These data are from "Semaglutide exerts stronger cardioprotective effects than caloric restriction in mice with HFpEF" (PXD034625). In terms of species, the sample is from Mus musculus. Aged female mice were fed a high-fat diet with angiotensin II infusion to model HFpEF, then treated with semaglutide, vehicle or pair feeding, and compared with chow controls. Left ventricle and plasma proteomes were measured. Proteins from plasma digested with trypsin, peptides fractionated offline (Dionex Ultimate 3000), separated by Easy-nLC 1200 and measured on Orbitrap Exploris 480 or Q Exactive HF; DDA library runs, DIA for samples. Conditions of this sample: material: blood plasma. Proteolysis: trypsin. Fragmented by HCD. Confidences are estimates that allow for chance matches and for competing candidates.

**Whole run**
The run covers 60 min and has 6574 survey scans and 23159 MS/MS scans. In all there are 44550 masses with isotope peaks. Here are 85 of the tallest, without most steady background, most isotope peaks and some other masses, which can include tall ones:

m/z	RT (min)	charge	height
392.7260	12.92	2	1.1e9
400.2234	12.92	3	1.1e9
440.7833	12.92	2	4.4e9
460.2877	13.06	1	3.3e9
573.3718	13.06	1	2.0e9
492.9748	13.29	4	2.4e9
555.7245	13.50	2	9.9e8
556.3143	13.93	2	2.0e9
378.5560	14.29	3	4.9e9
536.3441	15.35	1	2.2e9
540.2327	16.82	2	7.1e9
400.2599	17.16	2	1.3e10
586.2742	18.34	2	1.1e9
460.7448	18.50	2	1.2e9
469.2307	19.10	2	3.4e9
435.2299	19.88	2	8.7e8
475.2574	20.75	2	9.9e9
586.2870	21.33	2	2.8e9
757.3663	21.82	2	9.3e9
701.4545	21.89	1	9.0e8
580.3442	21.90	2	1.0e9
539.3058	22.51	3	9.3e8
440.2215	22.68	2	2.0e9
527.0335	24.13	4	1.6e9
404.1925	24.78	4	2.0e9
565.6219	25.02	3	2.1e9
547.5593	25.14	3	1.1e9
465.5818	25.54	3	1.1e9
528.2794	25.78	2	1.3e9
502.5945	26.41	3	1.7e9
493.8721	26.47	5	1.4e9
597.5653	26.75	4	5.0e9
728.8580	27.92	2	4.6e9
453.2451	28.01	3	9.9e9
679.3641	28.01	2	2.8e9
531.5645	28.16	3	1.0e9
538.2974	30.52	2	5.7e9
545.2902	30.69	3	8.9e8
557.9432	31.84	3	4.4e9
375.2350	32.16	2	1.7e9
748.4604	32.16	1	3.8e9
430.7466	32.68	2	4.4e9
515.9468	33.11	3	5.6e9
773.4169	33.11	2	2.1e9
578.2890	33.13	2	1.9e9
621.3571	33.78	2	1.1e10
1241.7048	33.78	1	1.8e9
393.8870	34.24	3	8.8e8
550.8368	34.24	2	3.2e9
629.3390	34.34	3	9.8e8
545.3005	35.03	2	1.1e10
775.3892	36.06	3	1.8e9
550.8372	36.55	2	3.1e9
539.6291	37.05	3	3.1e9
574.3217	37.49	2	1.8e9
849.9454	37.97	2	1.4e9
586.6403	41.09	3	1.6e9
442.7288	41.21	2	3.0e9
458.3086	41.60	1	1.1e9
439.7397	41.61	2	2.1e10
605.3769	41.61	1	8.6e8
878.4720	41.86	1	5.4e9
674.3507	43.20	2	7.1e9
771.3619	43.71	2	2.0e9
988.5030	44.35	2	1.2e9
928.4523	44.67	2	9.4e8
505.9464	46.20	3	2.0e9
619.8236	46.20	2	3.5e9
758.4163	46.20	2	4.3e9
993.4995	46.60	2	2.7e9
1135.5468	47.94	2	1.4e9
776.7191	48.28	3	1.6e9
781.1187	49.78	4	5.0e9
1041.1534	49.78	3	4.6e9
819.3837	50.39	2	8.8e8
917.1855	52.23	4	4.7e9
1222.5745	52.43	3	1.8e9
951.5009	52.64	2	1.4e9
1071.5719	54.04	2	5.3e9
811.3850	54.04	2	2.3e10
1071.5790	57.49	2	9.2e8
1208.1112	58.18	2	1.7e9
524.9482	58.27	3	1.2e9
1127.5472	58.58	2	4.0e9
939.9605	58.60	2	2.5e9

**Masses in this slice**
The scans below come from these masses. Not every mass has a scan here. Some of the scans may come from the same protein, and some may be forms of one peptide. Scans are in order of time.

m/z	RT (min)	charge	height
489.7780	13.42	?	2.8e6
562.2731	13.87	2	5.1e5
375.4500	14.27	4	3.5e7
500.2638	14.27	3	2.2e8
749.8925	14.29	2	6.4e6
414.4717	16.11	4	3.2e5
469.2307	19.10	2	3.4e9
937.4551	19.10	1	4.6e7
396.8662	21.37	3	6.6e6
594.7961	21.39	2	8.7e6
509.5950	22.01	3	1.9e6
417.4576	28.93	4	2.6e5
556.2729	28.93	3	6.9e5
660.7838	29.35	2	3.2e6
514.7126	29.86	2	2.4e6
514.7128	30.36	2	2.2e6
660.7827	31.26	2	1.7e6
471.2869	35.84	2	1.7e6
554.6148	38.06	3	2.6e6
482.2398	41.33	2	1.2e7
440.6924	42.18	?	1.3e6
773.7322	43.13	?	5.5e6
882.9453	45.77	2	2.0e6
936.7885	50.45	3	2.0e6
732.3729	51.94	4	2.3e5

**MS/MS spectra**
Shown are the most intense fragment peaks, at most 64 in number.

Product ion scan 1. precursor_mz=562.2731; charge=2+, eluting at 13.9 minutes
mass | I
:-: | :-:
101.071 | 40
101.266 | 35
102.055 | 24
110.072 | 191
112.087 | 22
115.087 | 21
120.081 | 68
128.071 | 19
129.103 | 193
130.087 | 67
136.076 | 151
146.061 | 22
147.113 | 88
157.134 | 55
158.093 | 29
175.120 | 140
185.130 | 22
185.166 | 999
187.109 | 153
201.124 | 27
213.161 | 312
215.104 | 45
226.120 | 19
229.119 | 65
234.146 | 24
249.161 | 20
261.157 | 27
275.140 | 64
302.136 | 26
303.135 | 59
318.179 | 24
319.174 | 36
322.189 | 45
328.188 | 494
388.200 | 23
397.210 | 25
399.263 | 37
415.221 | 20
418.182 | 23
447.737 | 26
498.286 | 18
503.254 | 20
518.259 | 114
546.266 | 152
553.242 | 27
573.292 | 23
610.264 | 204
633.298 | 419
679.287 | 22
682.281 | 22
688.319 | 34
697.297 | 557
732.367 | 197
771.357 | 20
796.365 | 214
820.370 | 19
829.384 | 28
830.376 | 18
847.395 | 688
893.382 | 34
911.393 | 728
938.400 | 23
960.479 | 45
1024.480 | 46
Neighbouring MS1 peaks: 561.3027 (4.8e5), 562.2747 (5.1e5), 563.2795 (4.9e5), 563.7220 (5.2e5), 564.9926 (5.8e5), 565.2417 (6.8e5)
Peaks accounted for:
* 175.120 = y1
* 319.174 = y3
* 553.242 = y5
* 610.264 = y6
* 697.297 = y7
* 796.365 = y8
* 911.393 = y9
* 1024.480 = y10
* 213.161 = b2
* 328.188 = b3
* 158.093 = y1-NH3
* 546.266 = y6-CH4SO
* 633.298 = y7-CH4SO
* 679.287 = y7-H2O
* 732.367 = y8-CH4SO
* 847.395 = y9-CH4SO
* 893.382 = y9-H2O
* 960.479 = y10-CH4SO
* 185.166 = a2
* 187.109 = int VS
* 201.124 = int ID-CO
* 215.104 = int DV
* 229.119 = int ID
* 302.136 = int DVS
* 415.221 = int IDVS
* 112.087 = immonium R-NH3
Match: VIDVSGSM[Oxidation]SGR
Probability: 0.99
Other candidates: none close
Source protein: Inter-alpha-trypsin inhibitor heavy chain H3 (Itih3, Q61704)

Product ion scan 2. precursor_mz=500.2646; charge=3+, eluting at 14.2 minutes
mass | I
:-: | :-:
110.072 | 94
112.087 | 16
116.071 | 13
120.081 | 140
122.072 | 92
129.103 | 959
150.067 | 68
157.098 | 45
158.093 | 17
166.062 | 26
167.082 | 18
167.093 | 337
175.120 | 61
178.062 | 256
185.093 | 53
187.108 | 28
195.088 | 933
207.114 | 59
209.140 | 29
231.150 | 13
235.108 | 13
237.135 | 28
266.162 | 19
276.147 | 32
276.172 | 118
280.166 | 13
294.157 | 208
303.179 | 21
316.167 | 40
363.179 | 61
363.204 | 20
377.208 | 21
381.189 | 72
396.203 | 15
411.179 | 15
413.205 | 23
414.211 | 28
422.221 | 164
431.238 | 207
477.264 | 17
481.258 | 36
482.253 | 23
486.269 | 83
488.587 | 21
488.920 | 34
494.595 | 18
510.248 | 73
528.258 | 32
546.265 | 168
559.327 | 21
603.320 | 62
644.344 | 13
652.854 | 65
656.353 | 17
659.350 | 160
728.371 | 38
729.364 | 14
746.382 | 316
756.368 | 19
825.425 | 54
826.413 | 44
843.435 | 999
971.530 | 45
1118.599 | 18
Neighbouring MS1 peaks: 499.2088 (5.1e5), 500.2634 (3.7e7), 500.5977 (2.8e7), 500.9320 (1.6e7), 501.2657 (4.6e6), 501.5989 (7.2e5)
Peaks accounted for:
* 175.120 = y1
* 303.179 = y2
* 431.238 = y3
* 546.265 = y4
* 659.350 = y5
* 746.382 = y6
* 843.435 = y7
* 422.221 = y7++
* 971.530 = y8
* 486.269 = y8++
* 1118.599 = y9
* 603.320 = y10++
* 652.854 = y11++
* 481.258 = y12+++
* 195.088 = b2
* 294.157 = b3
* 381.189 = b4
* 528.258 = b5
* 656.353 = b6
* 377.208 = b7++
* 477.264 = b9++
* 158.093 = y1-NH3
* 414.211 = y3-NH3
* 728.371 = y6-H2O
* 825.425 = y7-H2O
* 826.413 = y7-NH3
* 644.344 = y11-NH3++
* 276.147 = b3-H2O
* 363.179 = b4-H2O
* 510.248 = b5-H2O
* 167.093 = a2
* 266.162 = a3
* 494.595 = p-NH3+++
* 157.098 = int PS-CO
* 167.082 = int PS-H2O
* 185.093 = int PS
* 187.108 = int VS
* 207.114 = int SF-CO
* 209.140 = int HV-CO
* 235.108 = int SF
* 237.135 = int HV
* 276.172 = int FK
* 363.204 = int SFK
* 413.205 = int PSLD
* 110.072 = immonium H
* 112.087 = immonium R-NH3
* 120.081 = immonium F
Match: GHVSFKPSLDQQR
Probability: 0.99
Other candidates: none close
Source protein: Inter-alpha-trypsin inhibitor heavy chain H3 (Itih3, Q61704)

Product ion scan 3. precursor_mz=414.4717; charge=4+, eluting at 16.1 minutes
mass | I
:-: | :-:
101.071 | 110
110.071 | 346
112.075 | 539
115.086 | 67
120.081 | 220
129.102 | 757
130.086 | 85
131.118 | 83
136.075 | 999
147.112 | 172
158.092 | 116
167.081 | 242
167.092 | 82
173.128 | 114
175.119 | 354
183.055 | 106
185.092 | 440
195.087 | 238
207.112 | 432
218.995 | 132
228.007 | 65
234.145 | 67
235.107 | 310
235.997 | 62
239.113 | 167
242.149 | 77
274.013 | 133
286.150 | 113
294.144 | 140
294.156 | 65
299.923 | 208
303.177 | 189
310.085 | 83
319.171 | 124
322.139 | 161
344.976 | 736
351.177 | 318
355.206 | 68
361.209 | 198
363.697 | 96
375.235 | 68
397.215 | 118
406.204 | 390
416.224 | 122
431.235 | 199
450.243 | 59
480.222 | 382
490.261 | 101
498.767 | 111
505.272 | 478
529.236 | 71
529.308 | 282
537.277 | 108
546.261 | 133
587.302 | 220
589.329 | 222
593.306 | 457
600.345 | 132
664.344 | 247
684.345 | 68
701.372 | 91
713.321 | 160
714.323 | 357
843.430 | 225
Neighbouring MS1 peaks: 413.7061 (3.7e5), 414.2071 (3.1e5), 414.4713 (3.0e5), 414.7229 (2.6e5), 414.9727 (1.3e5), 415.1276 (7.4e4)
Peaks accounted for:
* 175.119 = y1
* 303.177 = y2
* 431.235 = y3
* 546.261 = y4
* 843.430 = y7
* 351.177 = b3
* 450.243 = b4
* 537.277 = b5
* 684.345 = b6
* 498.767 = b9++
* 158.092 = y1-NH3
* 286.150 = y2-NH3
* 529.236 = y4-NH3
* 129.102 = a1
* 294.156 = int GHV
* 101.071 = immonium Q
* 110.071 = immonium H
* 120.081 = immonium F
Match: [Formyl]-KGHVSFKPSLDQQR
Probability: 0.40
Other candidates: K[Formyl]GHVSFKPSLDQQR (prob. 0.10); other (prob. 0.50)
Localization is not certain.
Source protein: Inter-alpha-trypsin inhibitor heavy chain H3 (Itih3, Q61704), if the peptide is right

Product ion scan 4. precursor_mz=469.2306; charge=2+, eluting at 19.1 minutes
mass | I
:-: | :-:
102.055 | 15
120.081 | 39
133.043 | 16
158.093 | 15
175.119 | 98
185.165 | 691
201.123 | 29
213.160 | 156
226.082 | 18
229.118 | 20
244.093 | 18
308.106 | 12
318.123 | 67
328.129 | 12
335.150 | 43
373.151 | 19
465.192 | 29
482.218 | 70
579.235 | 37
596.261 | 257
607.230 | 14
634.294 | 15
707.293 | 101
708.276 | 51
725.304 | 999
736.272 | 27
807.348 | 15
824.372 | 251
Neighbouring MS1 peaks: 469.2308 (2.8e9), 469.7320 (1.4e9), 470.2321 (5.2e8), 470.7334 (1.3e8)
Peaks accounted for:
* 175.119 = y1
* 335.150 = y2
* 482.218 = y3
* 596.261 = y4
* 725.304 = y5
* 824.372 = y6
* 213.160 = b2
* 158.093 = y1-NH3
* 318.123 = y2-NH3
* 465.192 = y3-NH3
* 579.235 = y4-NH3
* 707.293 = y5-H2O
* 708.276 = y5-NH3
* 807.348 = y6-NH3
* 185.165 = a2
* 201.123 = int VE-CO
* 226.082 = int EN-H2O
* 229.118 = int VE
* 244.093 = int EN
* 308.106 = int FC[Carbamidomethyl]
* 102.055 = immonium E
* 120.081 = immonium F
* 133.043 = immonium C(cam)
Match: LVENFC[Carbamidomethyl]R
Probability: 0.99
Other candidates: none close
Source protein: Prothrombin (F2, P19221)

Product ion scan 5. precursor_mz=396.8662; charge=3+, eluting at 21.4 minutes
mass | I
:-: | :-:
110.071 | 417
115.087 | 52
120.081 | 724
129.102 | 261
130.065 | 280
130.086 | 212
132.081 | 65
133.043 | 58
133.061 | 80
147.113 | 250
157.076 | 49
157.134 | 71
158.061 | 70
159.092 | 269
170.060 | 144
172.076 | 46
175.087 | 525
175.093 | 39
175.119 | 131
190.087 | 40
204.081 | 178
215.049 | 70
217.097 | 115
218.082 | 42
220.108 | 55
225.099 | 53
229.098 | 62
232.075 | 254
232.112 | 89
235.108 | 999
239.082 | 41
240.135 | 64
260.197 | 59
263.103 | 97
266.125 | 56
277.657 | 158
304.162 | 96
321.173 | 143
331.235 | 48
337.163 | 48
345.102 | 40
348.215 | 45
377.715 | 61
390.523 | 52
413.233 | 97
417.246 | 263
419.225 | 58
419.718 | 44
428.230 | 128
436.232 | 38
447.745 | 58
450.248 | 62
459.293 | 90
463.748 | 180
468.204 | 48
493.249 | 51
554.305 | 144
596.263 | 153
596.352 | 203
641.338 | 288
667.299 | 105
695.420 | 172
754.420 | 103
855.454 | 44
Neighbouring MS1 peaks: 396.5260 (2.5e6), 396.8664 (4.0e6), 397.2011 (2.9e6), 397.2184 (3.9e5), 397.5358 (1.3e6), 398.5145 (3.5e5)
Peaks accounted for:
* 147.113 = y1
* 260.197 = y2
* 331.235 = y3
* 459.293 = y4
* 596.352 = y5
* 695.420 = y6
* 348.215 = y6++
* 855.454 = y7
* 428.230 = y7++
* 463.748 = y8++
* 263.103 = b2
* 129.102 = y1-H2O
* 130.086 = y1-NH3
* 419.718 = y7-NH3++
* 235.108 = a2
* 204.081 = int AC[Carbamidomethyl]-CO
* 232.075 = int AC[Carbamidomethyl]
* 266.125 = int HQ
* 337.163 = int HQA
* 436.232 = int VHQA
* 450.248 = int HQAL
* 468.204 = int AC[Carbamidomethyl]VH
* 110.071 = immonium H
* 120.081 = immonium F
* 133.043 = immonium C(cam)
Match: DFAC[Carbamidomethyl]VHQALK
Probability: 0.99
Other candidates: none close
Source protein: Plasma protease C1 inhibitor (Serping1, P97290)

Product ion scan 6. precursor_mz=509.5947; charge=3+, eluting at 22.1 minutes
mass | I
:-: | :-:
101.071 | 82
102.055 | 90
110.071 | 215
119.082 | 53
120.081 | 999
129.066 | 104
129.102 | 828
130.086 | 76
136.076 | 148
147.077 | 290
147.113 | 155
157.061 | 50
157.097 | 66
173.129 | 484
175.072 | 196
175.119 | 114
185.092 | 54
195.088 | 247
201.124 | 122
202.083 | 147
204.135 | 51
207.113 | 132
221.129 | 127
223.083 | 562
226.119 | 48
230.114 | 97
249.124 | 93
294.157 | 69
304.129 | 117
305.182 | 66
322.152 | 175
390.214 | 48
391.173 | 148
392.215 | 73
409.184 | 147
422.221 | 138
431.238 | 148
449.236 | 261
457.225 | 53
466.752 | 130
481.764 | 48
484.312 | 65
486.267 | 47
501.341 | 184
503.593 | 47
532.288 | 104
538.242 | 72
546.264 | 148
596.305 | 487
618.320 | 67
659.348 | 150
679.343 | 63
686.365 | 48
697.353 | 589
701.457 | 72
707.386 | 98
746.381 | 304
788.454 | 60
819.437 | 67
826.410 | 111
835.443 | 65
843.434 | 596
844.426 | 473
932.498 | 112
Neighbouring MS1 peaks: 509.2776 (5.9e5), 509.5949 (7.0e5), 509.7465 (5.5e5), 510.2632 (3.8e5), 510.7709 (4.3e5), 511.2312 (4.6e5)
Relative to scan 2, this peptide measures about 27.99 Da heavier. The peaks in common include that scan's y1, y3, y4, y5, y6, y7, y7++ and y8++. Moved by the same mass: that scan's b2 to 223.083, b3 to 322.152, b4 to 409.184.
Peaks accounted for:
* 175.119 = y1
* 431.238 = y3
* 546.264 = y4
* 659.348 = y5
* 746.381 = y6
* 843.434 = y7
* 422.221 = y7++
* 486.267 = y8++
* 223.083 = b2
* 322.152 = b3
* 409.184 = b4
* 826.410 = y7-NH3
* 391.173 = b4-H2O
* 538.242 = b5-H2O
* 195.088 = a2
* 294.157 = a3
* 503.593 = p-H2O+++
* 101.071 = immonium Q
* 110.071 = immonium H
* 120.081 = immonium F
Match: [Formyl]-GHVSFKPSLDQQR
Probability: 0.85
Other candidates: other (prob. 0.15)
Source protein: Inter-alpha-trypsin inhibitor heavy chain H3 (Itih3, Q61704)

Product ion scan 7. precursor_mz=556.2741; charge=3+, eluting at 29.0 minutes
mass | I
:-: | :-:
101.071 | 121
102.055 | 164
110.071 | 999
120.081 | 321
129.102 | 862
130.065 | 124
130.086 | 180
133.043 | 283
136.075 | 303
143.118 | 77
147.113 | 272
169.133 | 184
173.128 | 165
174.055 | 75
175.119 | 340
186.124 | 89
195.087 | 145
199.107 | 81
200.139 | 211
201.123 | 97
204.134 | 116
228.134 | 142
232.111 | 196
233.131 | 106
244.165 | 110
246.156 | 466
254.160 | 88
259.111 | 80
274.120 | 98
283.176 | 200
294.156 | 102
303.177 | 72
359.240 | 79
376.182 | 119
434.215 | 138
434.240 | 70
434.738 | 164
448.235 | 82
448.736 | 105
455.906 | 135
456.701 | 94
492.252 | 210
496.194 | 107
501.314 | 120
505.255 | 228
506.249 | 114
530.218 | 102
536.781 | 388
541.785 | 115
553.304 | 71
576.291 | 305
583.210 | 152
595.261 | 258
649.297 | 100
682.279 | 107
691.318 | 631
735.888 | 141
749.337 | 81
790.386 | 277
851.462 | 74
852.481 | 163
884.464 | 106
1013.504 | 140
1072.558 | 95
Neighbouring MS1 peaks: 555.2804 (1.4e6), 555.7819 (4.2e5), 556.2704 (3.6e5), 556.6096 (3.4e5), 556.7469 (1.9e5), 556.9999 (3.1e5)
Peaks accounted for:
* 175.119 = y1
* 303.177 = y3
* 434.215 = y4
* 505.255 = y5
* 576.291 = y6
* 691.318 = y7
* 790.386 = y8
* 1072.558 = y11
* 536.781 = y11++
* 455.906 = y14+++
* 496.194 = b4
* 595.261 = b5
* 749.337 = b7
* 274.120 = a2
* 283.176 = int PGK
* 294.156 = int HGV
* 110.071 = immonium H
Match: N[Deamidated]WHGVPGKVDAAMAGR
Probability: 0.95
Other candidates: none close
Source protein: Vitronectin (Vtn, P29788)

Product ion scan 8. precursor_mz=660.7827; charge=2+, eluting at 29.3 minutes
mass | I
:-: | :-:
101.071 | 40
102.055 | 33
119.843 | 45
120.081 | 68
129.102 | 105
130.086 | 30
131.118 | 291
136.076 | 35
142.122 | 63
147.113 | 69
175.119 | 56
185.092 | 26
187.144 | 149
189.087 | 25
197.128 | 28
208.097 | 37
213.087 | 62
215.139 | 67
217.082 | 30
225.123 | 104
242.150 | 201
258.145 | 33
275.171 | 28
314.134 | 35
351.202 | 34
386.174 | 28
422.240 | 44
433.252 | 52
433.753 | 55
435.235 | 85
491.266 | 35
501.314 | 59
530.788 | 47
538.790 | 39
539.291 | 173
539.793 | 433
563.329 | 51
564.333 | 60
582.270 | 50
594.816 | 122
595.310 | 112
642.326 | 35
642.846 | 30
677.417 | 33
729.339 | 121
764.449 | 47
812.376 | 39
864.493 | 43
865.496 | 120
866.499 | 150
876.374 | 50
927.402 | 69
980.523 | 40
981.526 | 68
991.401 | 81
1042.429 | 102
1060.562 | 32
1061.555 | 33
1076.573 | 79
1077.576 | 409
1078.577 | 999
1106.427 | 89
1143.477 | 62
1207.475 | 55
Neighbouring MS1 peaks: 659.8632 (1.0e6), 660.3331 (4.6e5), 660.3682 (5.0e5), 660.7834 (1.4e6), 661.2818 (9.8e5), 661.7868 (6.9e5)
Peaks accounted for:
* 147.113 = y1
* 351.202 = y3
* 422.240 = y4
* 582.270 = y5
* 729.339 = y6
* 876.374 = y7
* 991.401 = y8
* 1106.427 = y9
* 1207.475 = y10
* 215.139 = b2
* 129.102 = y1-H2O
* 130.086 = y1-NH3
* 812.376 = y7-CH4SO
* 927.402 = y8-CH4SO
* 1042.429 = y9-CH4SO
* 1143.477 = y10-CH4SO
* 197.128 = b2-H2O
* 187.144 = a2
* 120.081 = immonium F
Match: ITDN[Deamidated]M[Oxidation]FC[Carbamidomethyl]AGFK
Probability: 0.99
Other candidates: none close
Source protein: Prothrombin (F2, P19221)

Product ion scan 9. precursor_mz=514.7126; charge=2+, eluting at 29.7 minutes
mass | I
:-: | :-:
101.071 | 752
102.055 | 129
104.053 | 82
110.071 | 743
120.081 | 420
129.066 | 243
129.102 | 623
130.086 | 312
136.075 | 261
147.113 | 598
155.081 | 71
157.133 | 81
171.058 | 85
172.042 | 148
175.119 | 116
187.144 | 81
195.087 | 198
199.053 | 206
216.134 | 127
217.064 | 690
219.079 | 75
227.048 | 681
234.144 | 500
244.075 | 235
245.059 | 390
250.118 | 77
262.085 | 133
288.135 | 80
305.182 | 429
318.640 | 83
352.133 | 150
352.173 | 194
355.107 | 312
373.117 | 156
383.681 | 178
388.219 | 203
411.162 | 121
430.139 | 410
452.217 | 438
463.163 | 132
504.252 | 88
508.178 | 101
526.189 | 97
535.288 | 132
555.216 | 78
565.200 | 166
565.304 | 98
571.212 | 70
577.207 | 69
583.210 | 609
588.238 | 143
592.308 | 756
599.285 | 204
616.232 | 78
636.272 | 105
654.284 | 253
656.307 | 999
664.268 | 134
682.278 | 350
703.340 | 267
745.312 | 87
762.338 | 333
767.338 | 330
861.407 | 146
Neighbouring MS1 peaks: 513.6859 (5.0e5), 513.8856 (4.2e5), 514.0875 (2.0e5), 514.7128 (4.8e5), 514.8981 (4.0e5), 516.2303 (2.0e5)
Peaks accounted for:
* 147.113 = y1
* 234.144 = y2
* 305.182 = y3
* 452.217 = y4
* 599.285 = y5
* 656.307 = y6
* 245.059 = b2
* 373.117 = b3
* 430.139 = b4
* 577.207 = b5
* 129.102 = y1-H2O
* 130.086 = y1-NH3
* 216.134 = y2-H2O
* 388.219 = y4-CH4SO
* 535.288 = y5-CH4SO
* 592.308 = y6-CH4SO
* 767.338 = y7-NH3
* 383.681 = y7-H2O++
* 227.048 = b2-H2O
* 355.107 = b3-H2O
* 217.064 = a2
* 219.079 = int M[Oxidation]A
* 352.133 = int GFM[Oxidation]
* 101.071 = immonium Q
* 104.053 = immonium M
* 120.081 = immonium F
Match: C[Pyro-carbamidomethyl]TQGFM[Oxidation]ASK
Probability: 0.75
Other candidates: other (prob. 0.25)
Source protein: Vitronectin (Vtn, P29788), if the peptide is right

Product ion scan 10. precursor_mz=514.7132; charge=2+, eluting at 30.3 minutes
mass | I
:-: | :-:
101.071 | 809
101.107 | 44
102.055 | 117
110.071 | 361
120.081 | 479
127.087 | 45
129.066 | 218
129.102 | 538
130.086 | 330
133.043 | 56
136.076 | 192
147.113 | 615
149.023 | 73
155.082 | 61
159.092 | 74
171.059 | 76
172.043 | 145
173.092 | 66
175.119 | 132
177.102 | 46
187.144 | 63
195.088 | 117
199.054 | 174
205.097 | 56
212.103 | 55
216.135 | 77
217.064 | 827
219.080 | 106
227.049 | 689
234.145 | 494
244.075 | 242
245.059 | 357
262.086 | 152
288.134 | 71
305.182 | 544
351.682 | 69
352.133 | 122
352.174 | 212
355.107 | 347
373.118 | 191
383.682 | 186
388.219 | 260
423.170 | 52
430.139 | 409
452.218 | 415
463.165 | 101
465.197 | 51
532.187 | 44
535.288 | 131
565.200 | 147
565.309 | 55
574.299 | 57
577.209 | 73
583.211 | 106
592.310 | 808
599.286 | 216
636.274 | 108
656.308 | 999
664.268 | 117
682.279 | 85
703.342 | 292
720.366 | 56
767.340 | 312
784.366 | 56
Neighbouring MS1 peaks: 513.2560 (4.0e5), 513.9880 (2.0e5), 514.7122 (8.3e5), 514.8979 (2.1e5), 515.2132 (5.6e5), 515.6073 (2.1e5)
Peaks accounted for:
* 147.113 = y1
* 234.145 = y2
* 305.182 = y3
* 452.218 = y4
* 599.286 = y5
* 656.308 = y6
* 784.366 = y7
* 245.059 = b2
* 373.118 = b3
* 430.139 = b4
* 577.209 = b5
* 129.102 = y1-H2O
* 130.086 = y1-NH3
* 216.135 = y2-H2O
* 388.219 = y4-CH4SO
* 535.288 = y5-CH4SO
* 592.310 = y6-CH4SO
* 720.366 = y7-CH4SO
* 767.340 = y7-NH3
* 383.682 = y7-H2O++
* 227.049 = b2-H2O
* 355.107 = b3-H2O
* 217.064 = a2
* 177.102 = int GF-CO
* 205.097 = int GF
* 219.080 = int M[Oxidation]A
* 352.133 = int GFM[Oxidation]
* 423.170 = int GFM[Oxidation]A
* 101.071 = immonium Q
* 101.107 = immonium K
* 120.081 = immonium F
Match: C[Pyro-carbamidomethyl]TQGFM[Oxidation]ASK
Probability: 0.75
Other candidates: other (prob. 0.25)
Source protein: Vitronectin (Vtn, P29788), if the peptide is right

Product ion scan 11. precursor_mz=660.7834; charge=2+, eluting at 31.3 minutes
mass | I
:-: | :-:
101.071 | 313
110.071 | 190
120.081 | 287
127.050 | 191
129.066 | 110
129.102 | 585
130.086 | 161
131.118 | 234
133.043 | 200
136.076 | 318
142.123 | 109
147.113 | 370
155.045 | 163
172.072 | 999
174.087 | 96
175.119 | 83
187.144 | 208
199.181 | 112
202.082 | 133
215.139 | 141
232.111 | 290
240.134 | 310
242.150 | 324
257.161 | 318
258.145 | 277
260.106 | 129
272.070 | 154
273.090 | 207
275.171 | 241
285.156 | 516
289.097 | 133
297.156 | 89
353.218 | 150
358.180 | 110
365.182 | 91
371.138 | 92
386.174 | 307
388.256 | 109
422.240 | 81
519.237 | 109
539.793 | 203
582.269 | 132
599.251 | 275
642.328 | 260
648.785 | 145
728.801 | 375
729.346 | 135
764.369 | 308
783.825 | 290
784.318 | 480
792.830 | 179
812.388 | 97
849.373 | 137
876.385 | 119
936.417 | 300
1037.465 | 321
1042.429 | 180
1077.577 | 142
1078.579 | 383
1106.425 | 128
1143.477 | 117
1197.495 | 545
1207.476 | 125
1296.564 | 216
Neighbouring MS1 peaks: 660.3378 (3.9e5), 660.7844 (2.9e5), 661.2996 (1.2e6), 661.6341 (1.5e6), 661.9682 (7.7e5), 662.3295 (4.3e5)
Same precursor as scan 8, but 2 min later. Recurring here: that scan's b2, y1, y4, y5, y6, y9 and y10.
Peaks accounted for:
* 147.113 = y1
* 422.240 = y4
* 582.269 = y5
* 729.346 = y6
* 1106.425 = y9
* 1207.476 = y10
* 215.139 = b2
* 129.102 = y1-H2O
* 130.086 = y1-NH3
* 1042.429 = y9-CH4SO
* 1143.477 = y10-CH4SO
* 187.144 = a2
* 120.081 = immonium F
* 133.043 = immonium C(cam)
Match: ITDN[Deamidated]M[Oxidation]FC[Carbamidomethyl]AGFK
Probability: 0.90
Other candidates: none close
Source protein: Prothrombin (F2, P19221)

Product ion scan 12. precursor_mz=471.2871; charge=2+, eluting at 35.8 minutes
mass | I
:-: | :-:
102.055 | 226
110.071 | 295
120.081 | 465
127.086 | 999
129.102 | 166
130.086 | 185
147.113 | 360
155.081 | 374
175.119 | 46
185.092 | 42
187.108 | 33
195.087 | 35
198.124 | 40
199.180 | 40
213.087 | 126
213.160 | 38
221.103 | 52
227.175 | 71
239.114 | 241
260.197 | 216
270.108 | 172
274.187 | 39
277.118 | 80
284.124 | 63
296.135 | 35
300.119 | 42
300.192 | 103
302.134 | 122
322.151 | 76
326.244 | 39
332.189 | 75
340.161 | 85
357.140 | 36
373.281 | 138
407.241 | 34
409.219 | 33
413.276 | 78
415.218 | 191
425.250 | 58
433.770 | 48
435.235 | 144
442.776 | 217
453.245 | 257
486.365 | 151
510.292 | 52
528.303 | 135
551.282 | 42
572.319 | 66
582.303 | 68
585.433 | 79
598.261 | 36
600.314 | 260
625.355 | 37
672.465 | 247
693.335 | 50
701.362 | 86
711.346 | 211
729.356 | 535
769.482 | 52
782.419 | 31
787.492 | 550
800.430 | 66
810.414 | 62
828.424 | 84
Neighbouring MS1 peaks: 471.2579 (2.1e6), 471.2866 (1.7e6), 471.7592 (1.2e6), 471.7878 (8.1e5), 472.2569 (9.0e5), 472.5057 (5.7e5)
Peaks accounted for:
* 147.113 = y1
* 260.197 = y2
* 373.281 = y3
* 486.365 = y4
* 585.433 = y5
* 672.465 = y6
* 787.492 = y7
* 442.776 = y8++
* 155.081 = b2
* 270.108 = b3
* 357.140 = b4
* 129.102 = y1-H2O
* 130.086 = y1-NH3
* 769.482 = y7-H2O
* 433.770 = y8-H2O++
* 551.282 = b6-H2O
* 127.086 = a2
* 185.092 = int PD-CO
* 187.108 = int SV
* 199.180 = int LL-CO
* 213.087 = int PD
* 213.160 = int VL
* 227.175 = int LL
* 284.124 = int DSV-H2O
* 300.119 = int PDS
* 300.192 = int SVL
* 302.134 = int DSV
* 326.244 = int VLL
* 413.276 = int SVLL
* 415.218 = int DSVL
* 625.355 = int PDSVLL
Match: GPDSVLLIK
Probability: 0.75
Other candidates: other (prob. 0.25)

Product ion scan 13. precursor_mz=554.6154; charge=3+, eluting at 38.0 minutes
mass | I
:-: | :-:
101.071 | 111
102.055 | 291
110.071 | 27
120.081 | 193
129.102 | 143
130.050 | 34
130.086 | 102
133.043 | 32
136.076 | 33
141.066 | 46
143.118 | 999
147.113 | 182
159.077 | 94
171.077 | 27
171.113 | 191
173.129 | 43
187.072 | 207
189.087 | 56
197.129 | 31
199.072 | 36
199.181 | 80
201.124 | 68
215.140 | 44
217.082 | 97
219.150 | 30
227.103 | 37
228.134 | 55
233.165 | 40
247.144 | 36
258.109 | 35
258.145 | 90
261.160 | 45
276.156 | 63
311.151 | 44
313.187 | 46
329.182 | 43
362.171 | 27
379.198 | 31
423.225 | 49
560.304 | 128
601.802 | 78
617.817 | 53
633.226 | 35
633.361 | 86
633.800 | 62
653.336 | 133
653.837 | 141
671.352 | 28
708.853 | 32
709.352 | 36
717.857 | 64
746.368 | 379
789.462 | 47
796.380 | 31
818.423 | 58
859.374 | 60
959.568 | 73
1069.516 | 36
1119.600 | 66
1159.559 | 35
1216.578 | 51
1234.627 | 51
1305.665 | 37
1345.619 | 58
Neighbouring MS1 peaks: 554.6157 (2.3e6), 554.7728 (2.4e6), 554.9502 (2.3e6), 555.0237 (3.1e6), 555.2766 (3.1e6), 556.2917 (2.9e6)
Peaks accounted for:
* 147.113 = y1
* 276.156 = y2
* 423.225 = y3
* 633.361 = y5
* 789.462 = y6
* 959.568 = y8
* 1119.600 = y9
* 560.304 = y9++
* 1234.627 = y10
* 617.817 = y10++
* 1305.665 = y11
* 653.336 = y11++
* 717.857 = y12++
* 746.368 = y13++
* 171.113 = b2
* 228.134 = b3
* 129.102 = y1-H2O
* 130.086 = y1-NH3
* 258.145 = y2-H2O
* 708.853 = y12-H2O++
* 143.118 = a2
* 159.077 = int GE-CO
* 187.072 = int GE
* 233.165 = int LF-CO
* 258.109 = int GEA
* 261.160 = int LF
* 102.055 = immonium E
* 120.081 = immonium F
* 133.043 = immonium C(cam)
* 653.837 = y11++ M+1
* 709.352 = y12-H2O++ M+1
Match: GLGEADC[Carbamidomethyl]GLRPLFEK
Probability: 0.99
Other candidates: none close
Source protein: Prothrombin (F2, P19221)

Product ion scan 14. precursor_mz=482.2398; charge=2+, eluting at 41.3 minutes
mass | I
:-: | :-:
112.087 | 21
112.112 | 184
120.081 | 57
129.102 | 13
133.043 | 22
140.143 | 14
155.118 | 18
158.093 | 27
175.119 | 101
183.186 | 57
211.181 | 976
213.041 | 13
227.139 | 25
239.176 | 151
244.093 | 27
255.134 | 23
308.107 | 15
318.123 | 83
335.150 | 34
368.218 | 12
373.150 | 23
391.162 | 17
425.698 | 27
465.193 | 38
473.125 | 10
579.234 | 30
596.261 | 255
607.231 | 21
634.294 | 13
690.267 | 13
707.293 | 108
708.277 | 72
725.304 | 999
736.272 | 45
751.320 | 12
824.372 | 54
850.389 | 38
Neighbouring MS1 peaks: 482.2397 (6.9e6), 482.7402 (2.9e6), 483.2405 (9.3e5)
Against scan 4, this peptide measures about 26.02 Da heavier. Shared peaks include that scan's y1, y2, y4, y5 and y6. Shifted by that mass: that scan's b2 to 239.176.
Peaks accounted for:
* 175.119 = y1
* 335.150 = y2
* 596.261 = y4
* 725.304 = y5
* 824.372 = y6
* 239.176 = b2
* 368.218 = b3
* 158.093 = y1-NH3
* 318.123 = y2-NH3
* 465.193 = y3-NH3
* 579.234 = y4-NH3
* 707.293 = y5-H2O
* 708.277 = y5-NH3
* 112.112 = a1
* 211.181 = a2
* 244.093 = int EN
* 308.107 = int FC[Carbamidomethyl]
* 373.150 = int ENF-H2O
* 391.162 = int ENF
* 112.087 = immonium R-NH3
* 120.081 = immonium F
* 133.043 = immonium C(cam)
Match: [Delta:H(2)C(2)]-LVENFC[Carbamidomethyl]R
Probability: 0.75
Other candidates: other (prob. 0.25)
Source protein: Prothrombin (F2, P19221), if the peptide is right

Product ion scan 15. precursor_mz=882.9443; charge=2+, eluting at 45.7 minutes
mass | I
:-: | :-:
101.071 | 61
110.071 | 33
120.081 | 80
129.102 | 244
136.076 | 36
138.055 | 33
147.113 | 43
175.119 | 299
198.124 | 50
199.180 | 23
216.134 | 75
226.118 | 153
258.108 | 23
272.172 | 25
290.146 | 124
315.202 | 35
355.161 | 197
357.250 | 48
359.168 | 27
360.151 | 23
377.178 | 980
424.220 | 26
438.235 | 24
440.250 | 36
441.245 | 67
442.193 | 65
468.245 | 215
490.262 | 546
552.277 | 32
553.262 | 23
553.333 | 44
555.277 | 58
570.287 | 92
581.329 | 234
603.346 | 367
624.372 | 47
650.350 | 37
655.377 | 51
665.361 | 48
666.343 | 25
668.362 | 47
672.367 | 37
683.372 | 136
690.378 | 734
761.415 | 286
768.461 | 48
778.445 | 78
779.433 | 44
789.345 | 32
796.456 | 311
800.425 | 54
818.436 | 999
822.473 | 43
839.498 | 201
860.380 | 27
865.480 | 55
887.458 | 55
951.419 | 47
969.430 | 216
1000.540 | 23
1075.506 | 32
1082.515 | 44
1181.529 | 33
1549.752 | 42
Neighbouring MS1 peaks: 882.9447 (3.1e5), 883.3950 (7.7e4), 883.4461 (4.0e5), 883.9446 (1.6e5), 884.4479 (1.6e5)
Peaks accounted for:
* 175.119 = y1
* 290.146 = y2
* 377.178 = y3
* 490.262 = y4
* 603.346 = y5
* 690.378 = y6
* 761.415 = y7
* 818.436 = y8
* 969.430 = y9
* 1082.515 = y10
* 1549.752 = y14
* 216.134 = b2
* 441.245 = b4
* 570.287 = b5
* 683.372 = b6
* 796.456 = b7
* 1075.506 = b10
* 359.168 = y3-H2O
* 360.151 = y3-NH3
* 672.367 = y6-H2O
* 800.425 = y8-H2O
* 951.419 = y9-H2O
* 198.124 = b2-H2O
* 424.220 = b4-NH3
* 552.277 = b5-H2O
* 553.262 = b5-NH3
* 665.361 = b6-H2O
* 666.343 = b6-NH3
* 778.445 = b7-H2O
* 779.433 = b7-NH3
* 655.377 = a6
* 768.461 = a7
* 226.118 = int PQ
* 258.108 = int QE
* 355.161 = int PQE
* 442.193 = int SPQE
* 468.245 = int PQEL
* 581.329 = int PQELL
* 101.071 = immonium Q
Match: KSPQELLC[Trioxidation]GASLISDR
Probability: 0.90
Other candidates: none close
Source protein: Prothrombin (F2, P19221)

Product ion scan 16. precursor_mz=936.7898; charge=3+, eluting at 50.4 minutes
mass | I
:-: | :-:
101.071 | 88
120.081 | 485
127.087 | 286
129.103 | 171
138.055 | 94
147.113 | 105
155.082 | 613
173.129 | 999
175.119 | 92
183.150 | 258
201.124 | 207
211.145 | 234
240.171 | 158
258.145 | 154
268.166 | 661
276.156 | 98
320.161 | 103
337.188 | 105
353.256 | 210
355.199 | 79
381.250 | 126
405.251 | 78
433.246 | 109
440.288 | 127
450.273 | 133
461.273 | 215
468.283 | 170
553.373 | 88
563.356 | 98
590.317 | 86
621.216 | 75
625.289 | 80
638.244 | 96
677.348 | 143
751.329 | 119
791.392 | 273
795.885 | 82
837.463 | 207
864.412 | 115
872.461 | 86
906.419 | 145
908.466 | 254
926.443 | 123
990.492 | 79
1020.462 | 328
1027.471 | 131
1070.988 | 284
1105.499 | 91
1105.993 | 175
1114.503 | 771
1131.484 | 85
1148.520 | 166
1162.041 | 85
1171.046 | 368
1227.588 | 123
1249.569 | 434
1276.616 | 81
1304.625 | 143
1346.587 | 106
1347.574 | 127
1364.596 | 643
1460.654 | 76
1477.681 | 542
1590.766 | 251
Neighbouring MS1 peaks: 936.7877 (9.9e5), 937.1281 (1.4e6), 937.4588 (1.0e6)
Peaks accounted for:
* 147.113 = y1
* 276.156 = y2
* 461.273 = y4
* 590.317 = y5
* 677.348 = y6
* 791.392 = y7
* 906.419 = y8
* 1020.462 = y9
* 1148.520 = y10
* 1249.569 = y11
* 625.289 = y11++
* 1364.596 = y12
* 1477.681 = y13
* 1590.766 = y14
* 795.885 = y14++
* 926.443 = y16++
* 1027.471 = y18++
* 1070.988 = y19++
* 1114.503 = y20++
* 1171.046 = y21++
* 1227.588 = y22++
* 1304.625 = y24++
* 201.124 = b2
* 258.145 = b3
* 355.199 = b4
* 468.283 = b5
* 129.103 = y1-H2O
* 1131.484 = y10-NH3
* 1346.587 = y12-H2O
* 1347.574 = y12-NH3
* 1460.654 = y13-NH3
* 1105.499 = y20-H2O++
* 1105.993 = y20-NH3++
* 1162.041 = y21-H2O++
* 337.188 = b4-H2O
* 450.273 = b5-H2O
* 563.356 = b6-H2O
* 173.129 = a2
* 440.288 = a5
* 127.087 = int GP-CO
* 155.082 = int GP
* 183.150 = int PL-CO
* 211.145 = int PL
* 268.166 = int IGP
* 381.250 = int IGPL
* 101.071 = immonium Q
* 120.081 = immonium F
Match: SIGPLLSSSDNFLLDTQNDNSEGKEK
Probability: 0.99
Other candidates: none close
Source protein: Adhesion G protein-coupled receptor L4 (Adgrl4, Q923X1)

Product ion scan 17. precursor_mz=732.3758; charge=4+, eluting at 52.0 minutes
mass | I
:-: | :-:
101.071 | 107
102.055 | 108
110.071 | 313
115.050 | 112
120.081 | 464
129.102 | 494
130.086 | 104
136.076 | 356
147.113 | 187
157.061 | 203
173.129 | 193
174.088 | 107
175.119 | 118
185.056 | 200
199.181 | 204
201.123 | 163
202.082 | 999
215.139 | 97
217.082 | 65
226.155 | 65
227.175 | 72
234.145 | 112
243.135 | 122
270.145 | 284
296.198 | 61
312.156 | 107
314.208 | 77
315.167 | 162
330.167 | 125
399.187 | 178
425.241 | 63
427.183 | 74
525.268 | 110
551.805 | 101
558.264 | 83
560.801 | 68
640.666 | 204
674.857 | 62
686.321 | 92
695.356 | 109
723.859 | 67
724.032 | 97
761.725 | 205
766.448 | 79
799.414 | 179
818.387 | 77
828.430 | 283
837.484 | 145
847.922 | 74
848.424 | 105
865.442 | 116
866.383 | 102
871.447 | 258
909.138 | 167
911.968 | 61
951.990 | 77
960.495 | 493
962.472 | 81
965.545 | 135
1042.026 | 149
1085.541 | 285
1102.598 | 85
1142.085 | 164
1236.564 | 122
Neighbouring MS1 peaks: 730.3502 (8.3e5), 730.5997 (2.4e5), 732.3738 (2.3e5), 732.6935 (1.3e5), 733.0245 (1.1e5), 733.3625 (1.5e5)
Peaks accounted for:
* 147.113 = y1
* 234.145 = y2
* 525.268 = y5
* 766.448 = y7
* 837.484 = y8
* 965.545 = y9
* 1102.598 = y10
* 551.805 = y10++
* 847.922 = y15++
* 911.968 = y16++
* 960.495 = y17++
* 640.666 = y17+++
* 1042.026 = y18++
* 1085.541 = y19++
* 724.032 = y19+++
* 1142.085 = y20++
* 761.725 = y20+++
* 799.414 = y21+++
* 828.430 = y22+++
* 871.447 = y23+++
* 909.138 = y24+++
* 202.082 = b2
* 315.167 = b3
* 129.102 = y1-H2O
* 130.086 = y1-NH3
* 951.990 = y17-NH3++
* 185.056 = b2-NH3
* 427.183 = b4-NH3
* 174.088 = a2
* 173.129 = int SI-CO
* 199.181 = int IL-CO
* 201.123 = int SI
* 215.139 = int LE-CO
* 217.082 = int ES
* 226.155 = int PK
* 227.175 = int IL
* 243.135 = int LE
* 296.198 = int SIL-H2O
* 312.156 = int LES-H2O
* 314.208 = int SIL
* 330.167 = int LES
* 101.071 = immonium Q
* 102.055 = immonium E
* 110.071 = immonium H
* 120.081 = immonium F
* 136.076 = immonium Y
* 848.424 = y15++ M+1
Match: SNLESILSYPKDFAC[Carbamidomethyl]VHQALKGFSSK
Probability: 0.99
Other candidates: none close
Source protein: Plasma protease C1 inhibitor (Serping1, P97290)

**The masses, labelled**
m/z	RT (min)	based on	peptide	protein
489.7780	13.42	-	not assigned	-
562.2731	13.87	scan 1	VIDVSGSM[Oxidation]SGR	Itih3
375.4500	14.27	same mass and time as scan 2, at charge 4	GHVSFKPSLDQQR	Itih3
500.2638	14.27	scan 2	GHVSFKPSLDQQR	Itih3
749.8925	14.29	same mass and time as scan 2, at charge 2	GHVSFKPSLDQQR	Itih3
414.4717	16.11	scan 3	[Formyl]-KGHVSFKPSLDQQR (only a guess)	Itih3, if the peptide is right
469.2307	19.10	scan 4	LVENFC[Carbamidomethyl]R	F2
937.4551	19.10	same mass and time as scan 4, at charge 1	LVENFC[Carbamidomethyl]R	F2
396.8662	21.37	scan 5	DFAC[Carbamidomethyl]VHQALK	Serping1
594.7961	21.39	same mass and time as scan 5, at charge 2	DFAC[Carbamidomethyl]VHQALK	Serping1
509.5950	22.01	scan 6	[Formyl]-GHVSFKPSLDQQR	Itih3
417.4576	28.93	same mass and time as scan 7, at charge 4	N[Deamidated]WHGVPGKVDAAMAGR	Vtn
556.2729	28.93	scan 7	N[Deamidated]WHGVPGKVDAAMAGR	Vtn
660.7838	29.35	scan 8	ITDN[Deamidated]M[Oxidation]FC[Carbamidomethyl]AGFK	F2
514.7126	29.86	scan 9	C[Pyro-carbamidomethyl]TQGFM[Oxidation]ASK (uncertain)	Vtn, if the peptide is right
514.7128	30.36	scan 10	C[Pyro-carbamidomethyl]TQGFM[Oxidation]ASK (uncertain)	Vtn, if the peptide is right
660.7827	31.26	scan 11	ITDN[Deamidated]M[Oxidation]FC[Carbamidomethyl]AGFK	F2
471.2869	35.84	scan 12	GPDSVLLIK (uncertain)	-
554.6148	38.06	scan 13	GLGEADC[Carbamidomethyl]GLRPLFEK	F2
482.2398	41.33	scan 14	[Delta:H(2)C(2)]-LVENFC[Carbamidomethyl]R (uncertain)	F2, if the peptide is right
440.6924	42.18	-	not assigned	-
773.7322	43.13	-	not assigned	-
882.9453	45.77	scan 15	KSPQELLC[Trioxidation]GASLISDR	F2
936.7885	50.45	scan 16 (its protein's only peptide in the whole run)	SIGPLLSSSDNFLLDTQNDNSEGKEK	Adgrl4 (rests on one peptide)
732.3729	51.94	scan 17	SNLESILSYPKDFAC[Carbamidomethyl]VHQALKGFSSK	Serping1

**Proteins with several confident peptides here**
- Scans 1, 2 and 6: 2 peptides of Inter-alpha-trypsin inhibitor heavy chain H3 (Itih3, Q61704). These scans cover residues 222-234 and 288-298 of its 889 residues. Scan 3 may belong here too.
- Scans 4, 8, 11, 13 and 15: 4 peptides of Prothrombin (F2, P19221). These scans cover residues 259-265, 327-341, 381-396 and 541-551 of its 618 residues. Scan 14 may belong here too.
- Scans 5 and 17: 2 peptides of Plasma protease C1 inhibitor (Serping1, P97290). These scans cover residues 196-221 of its 504 residues.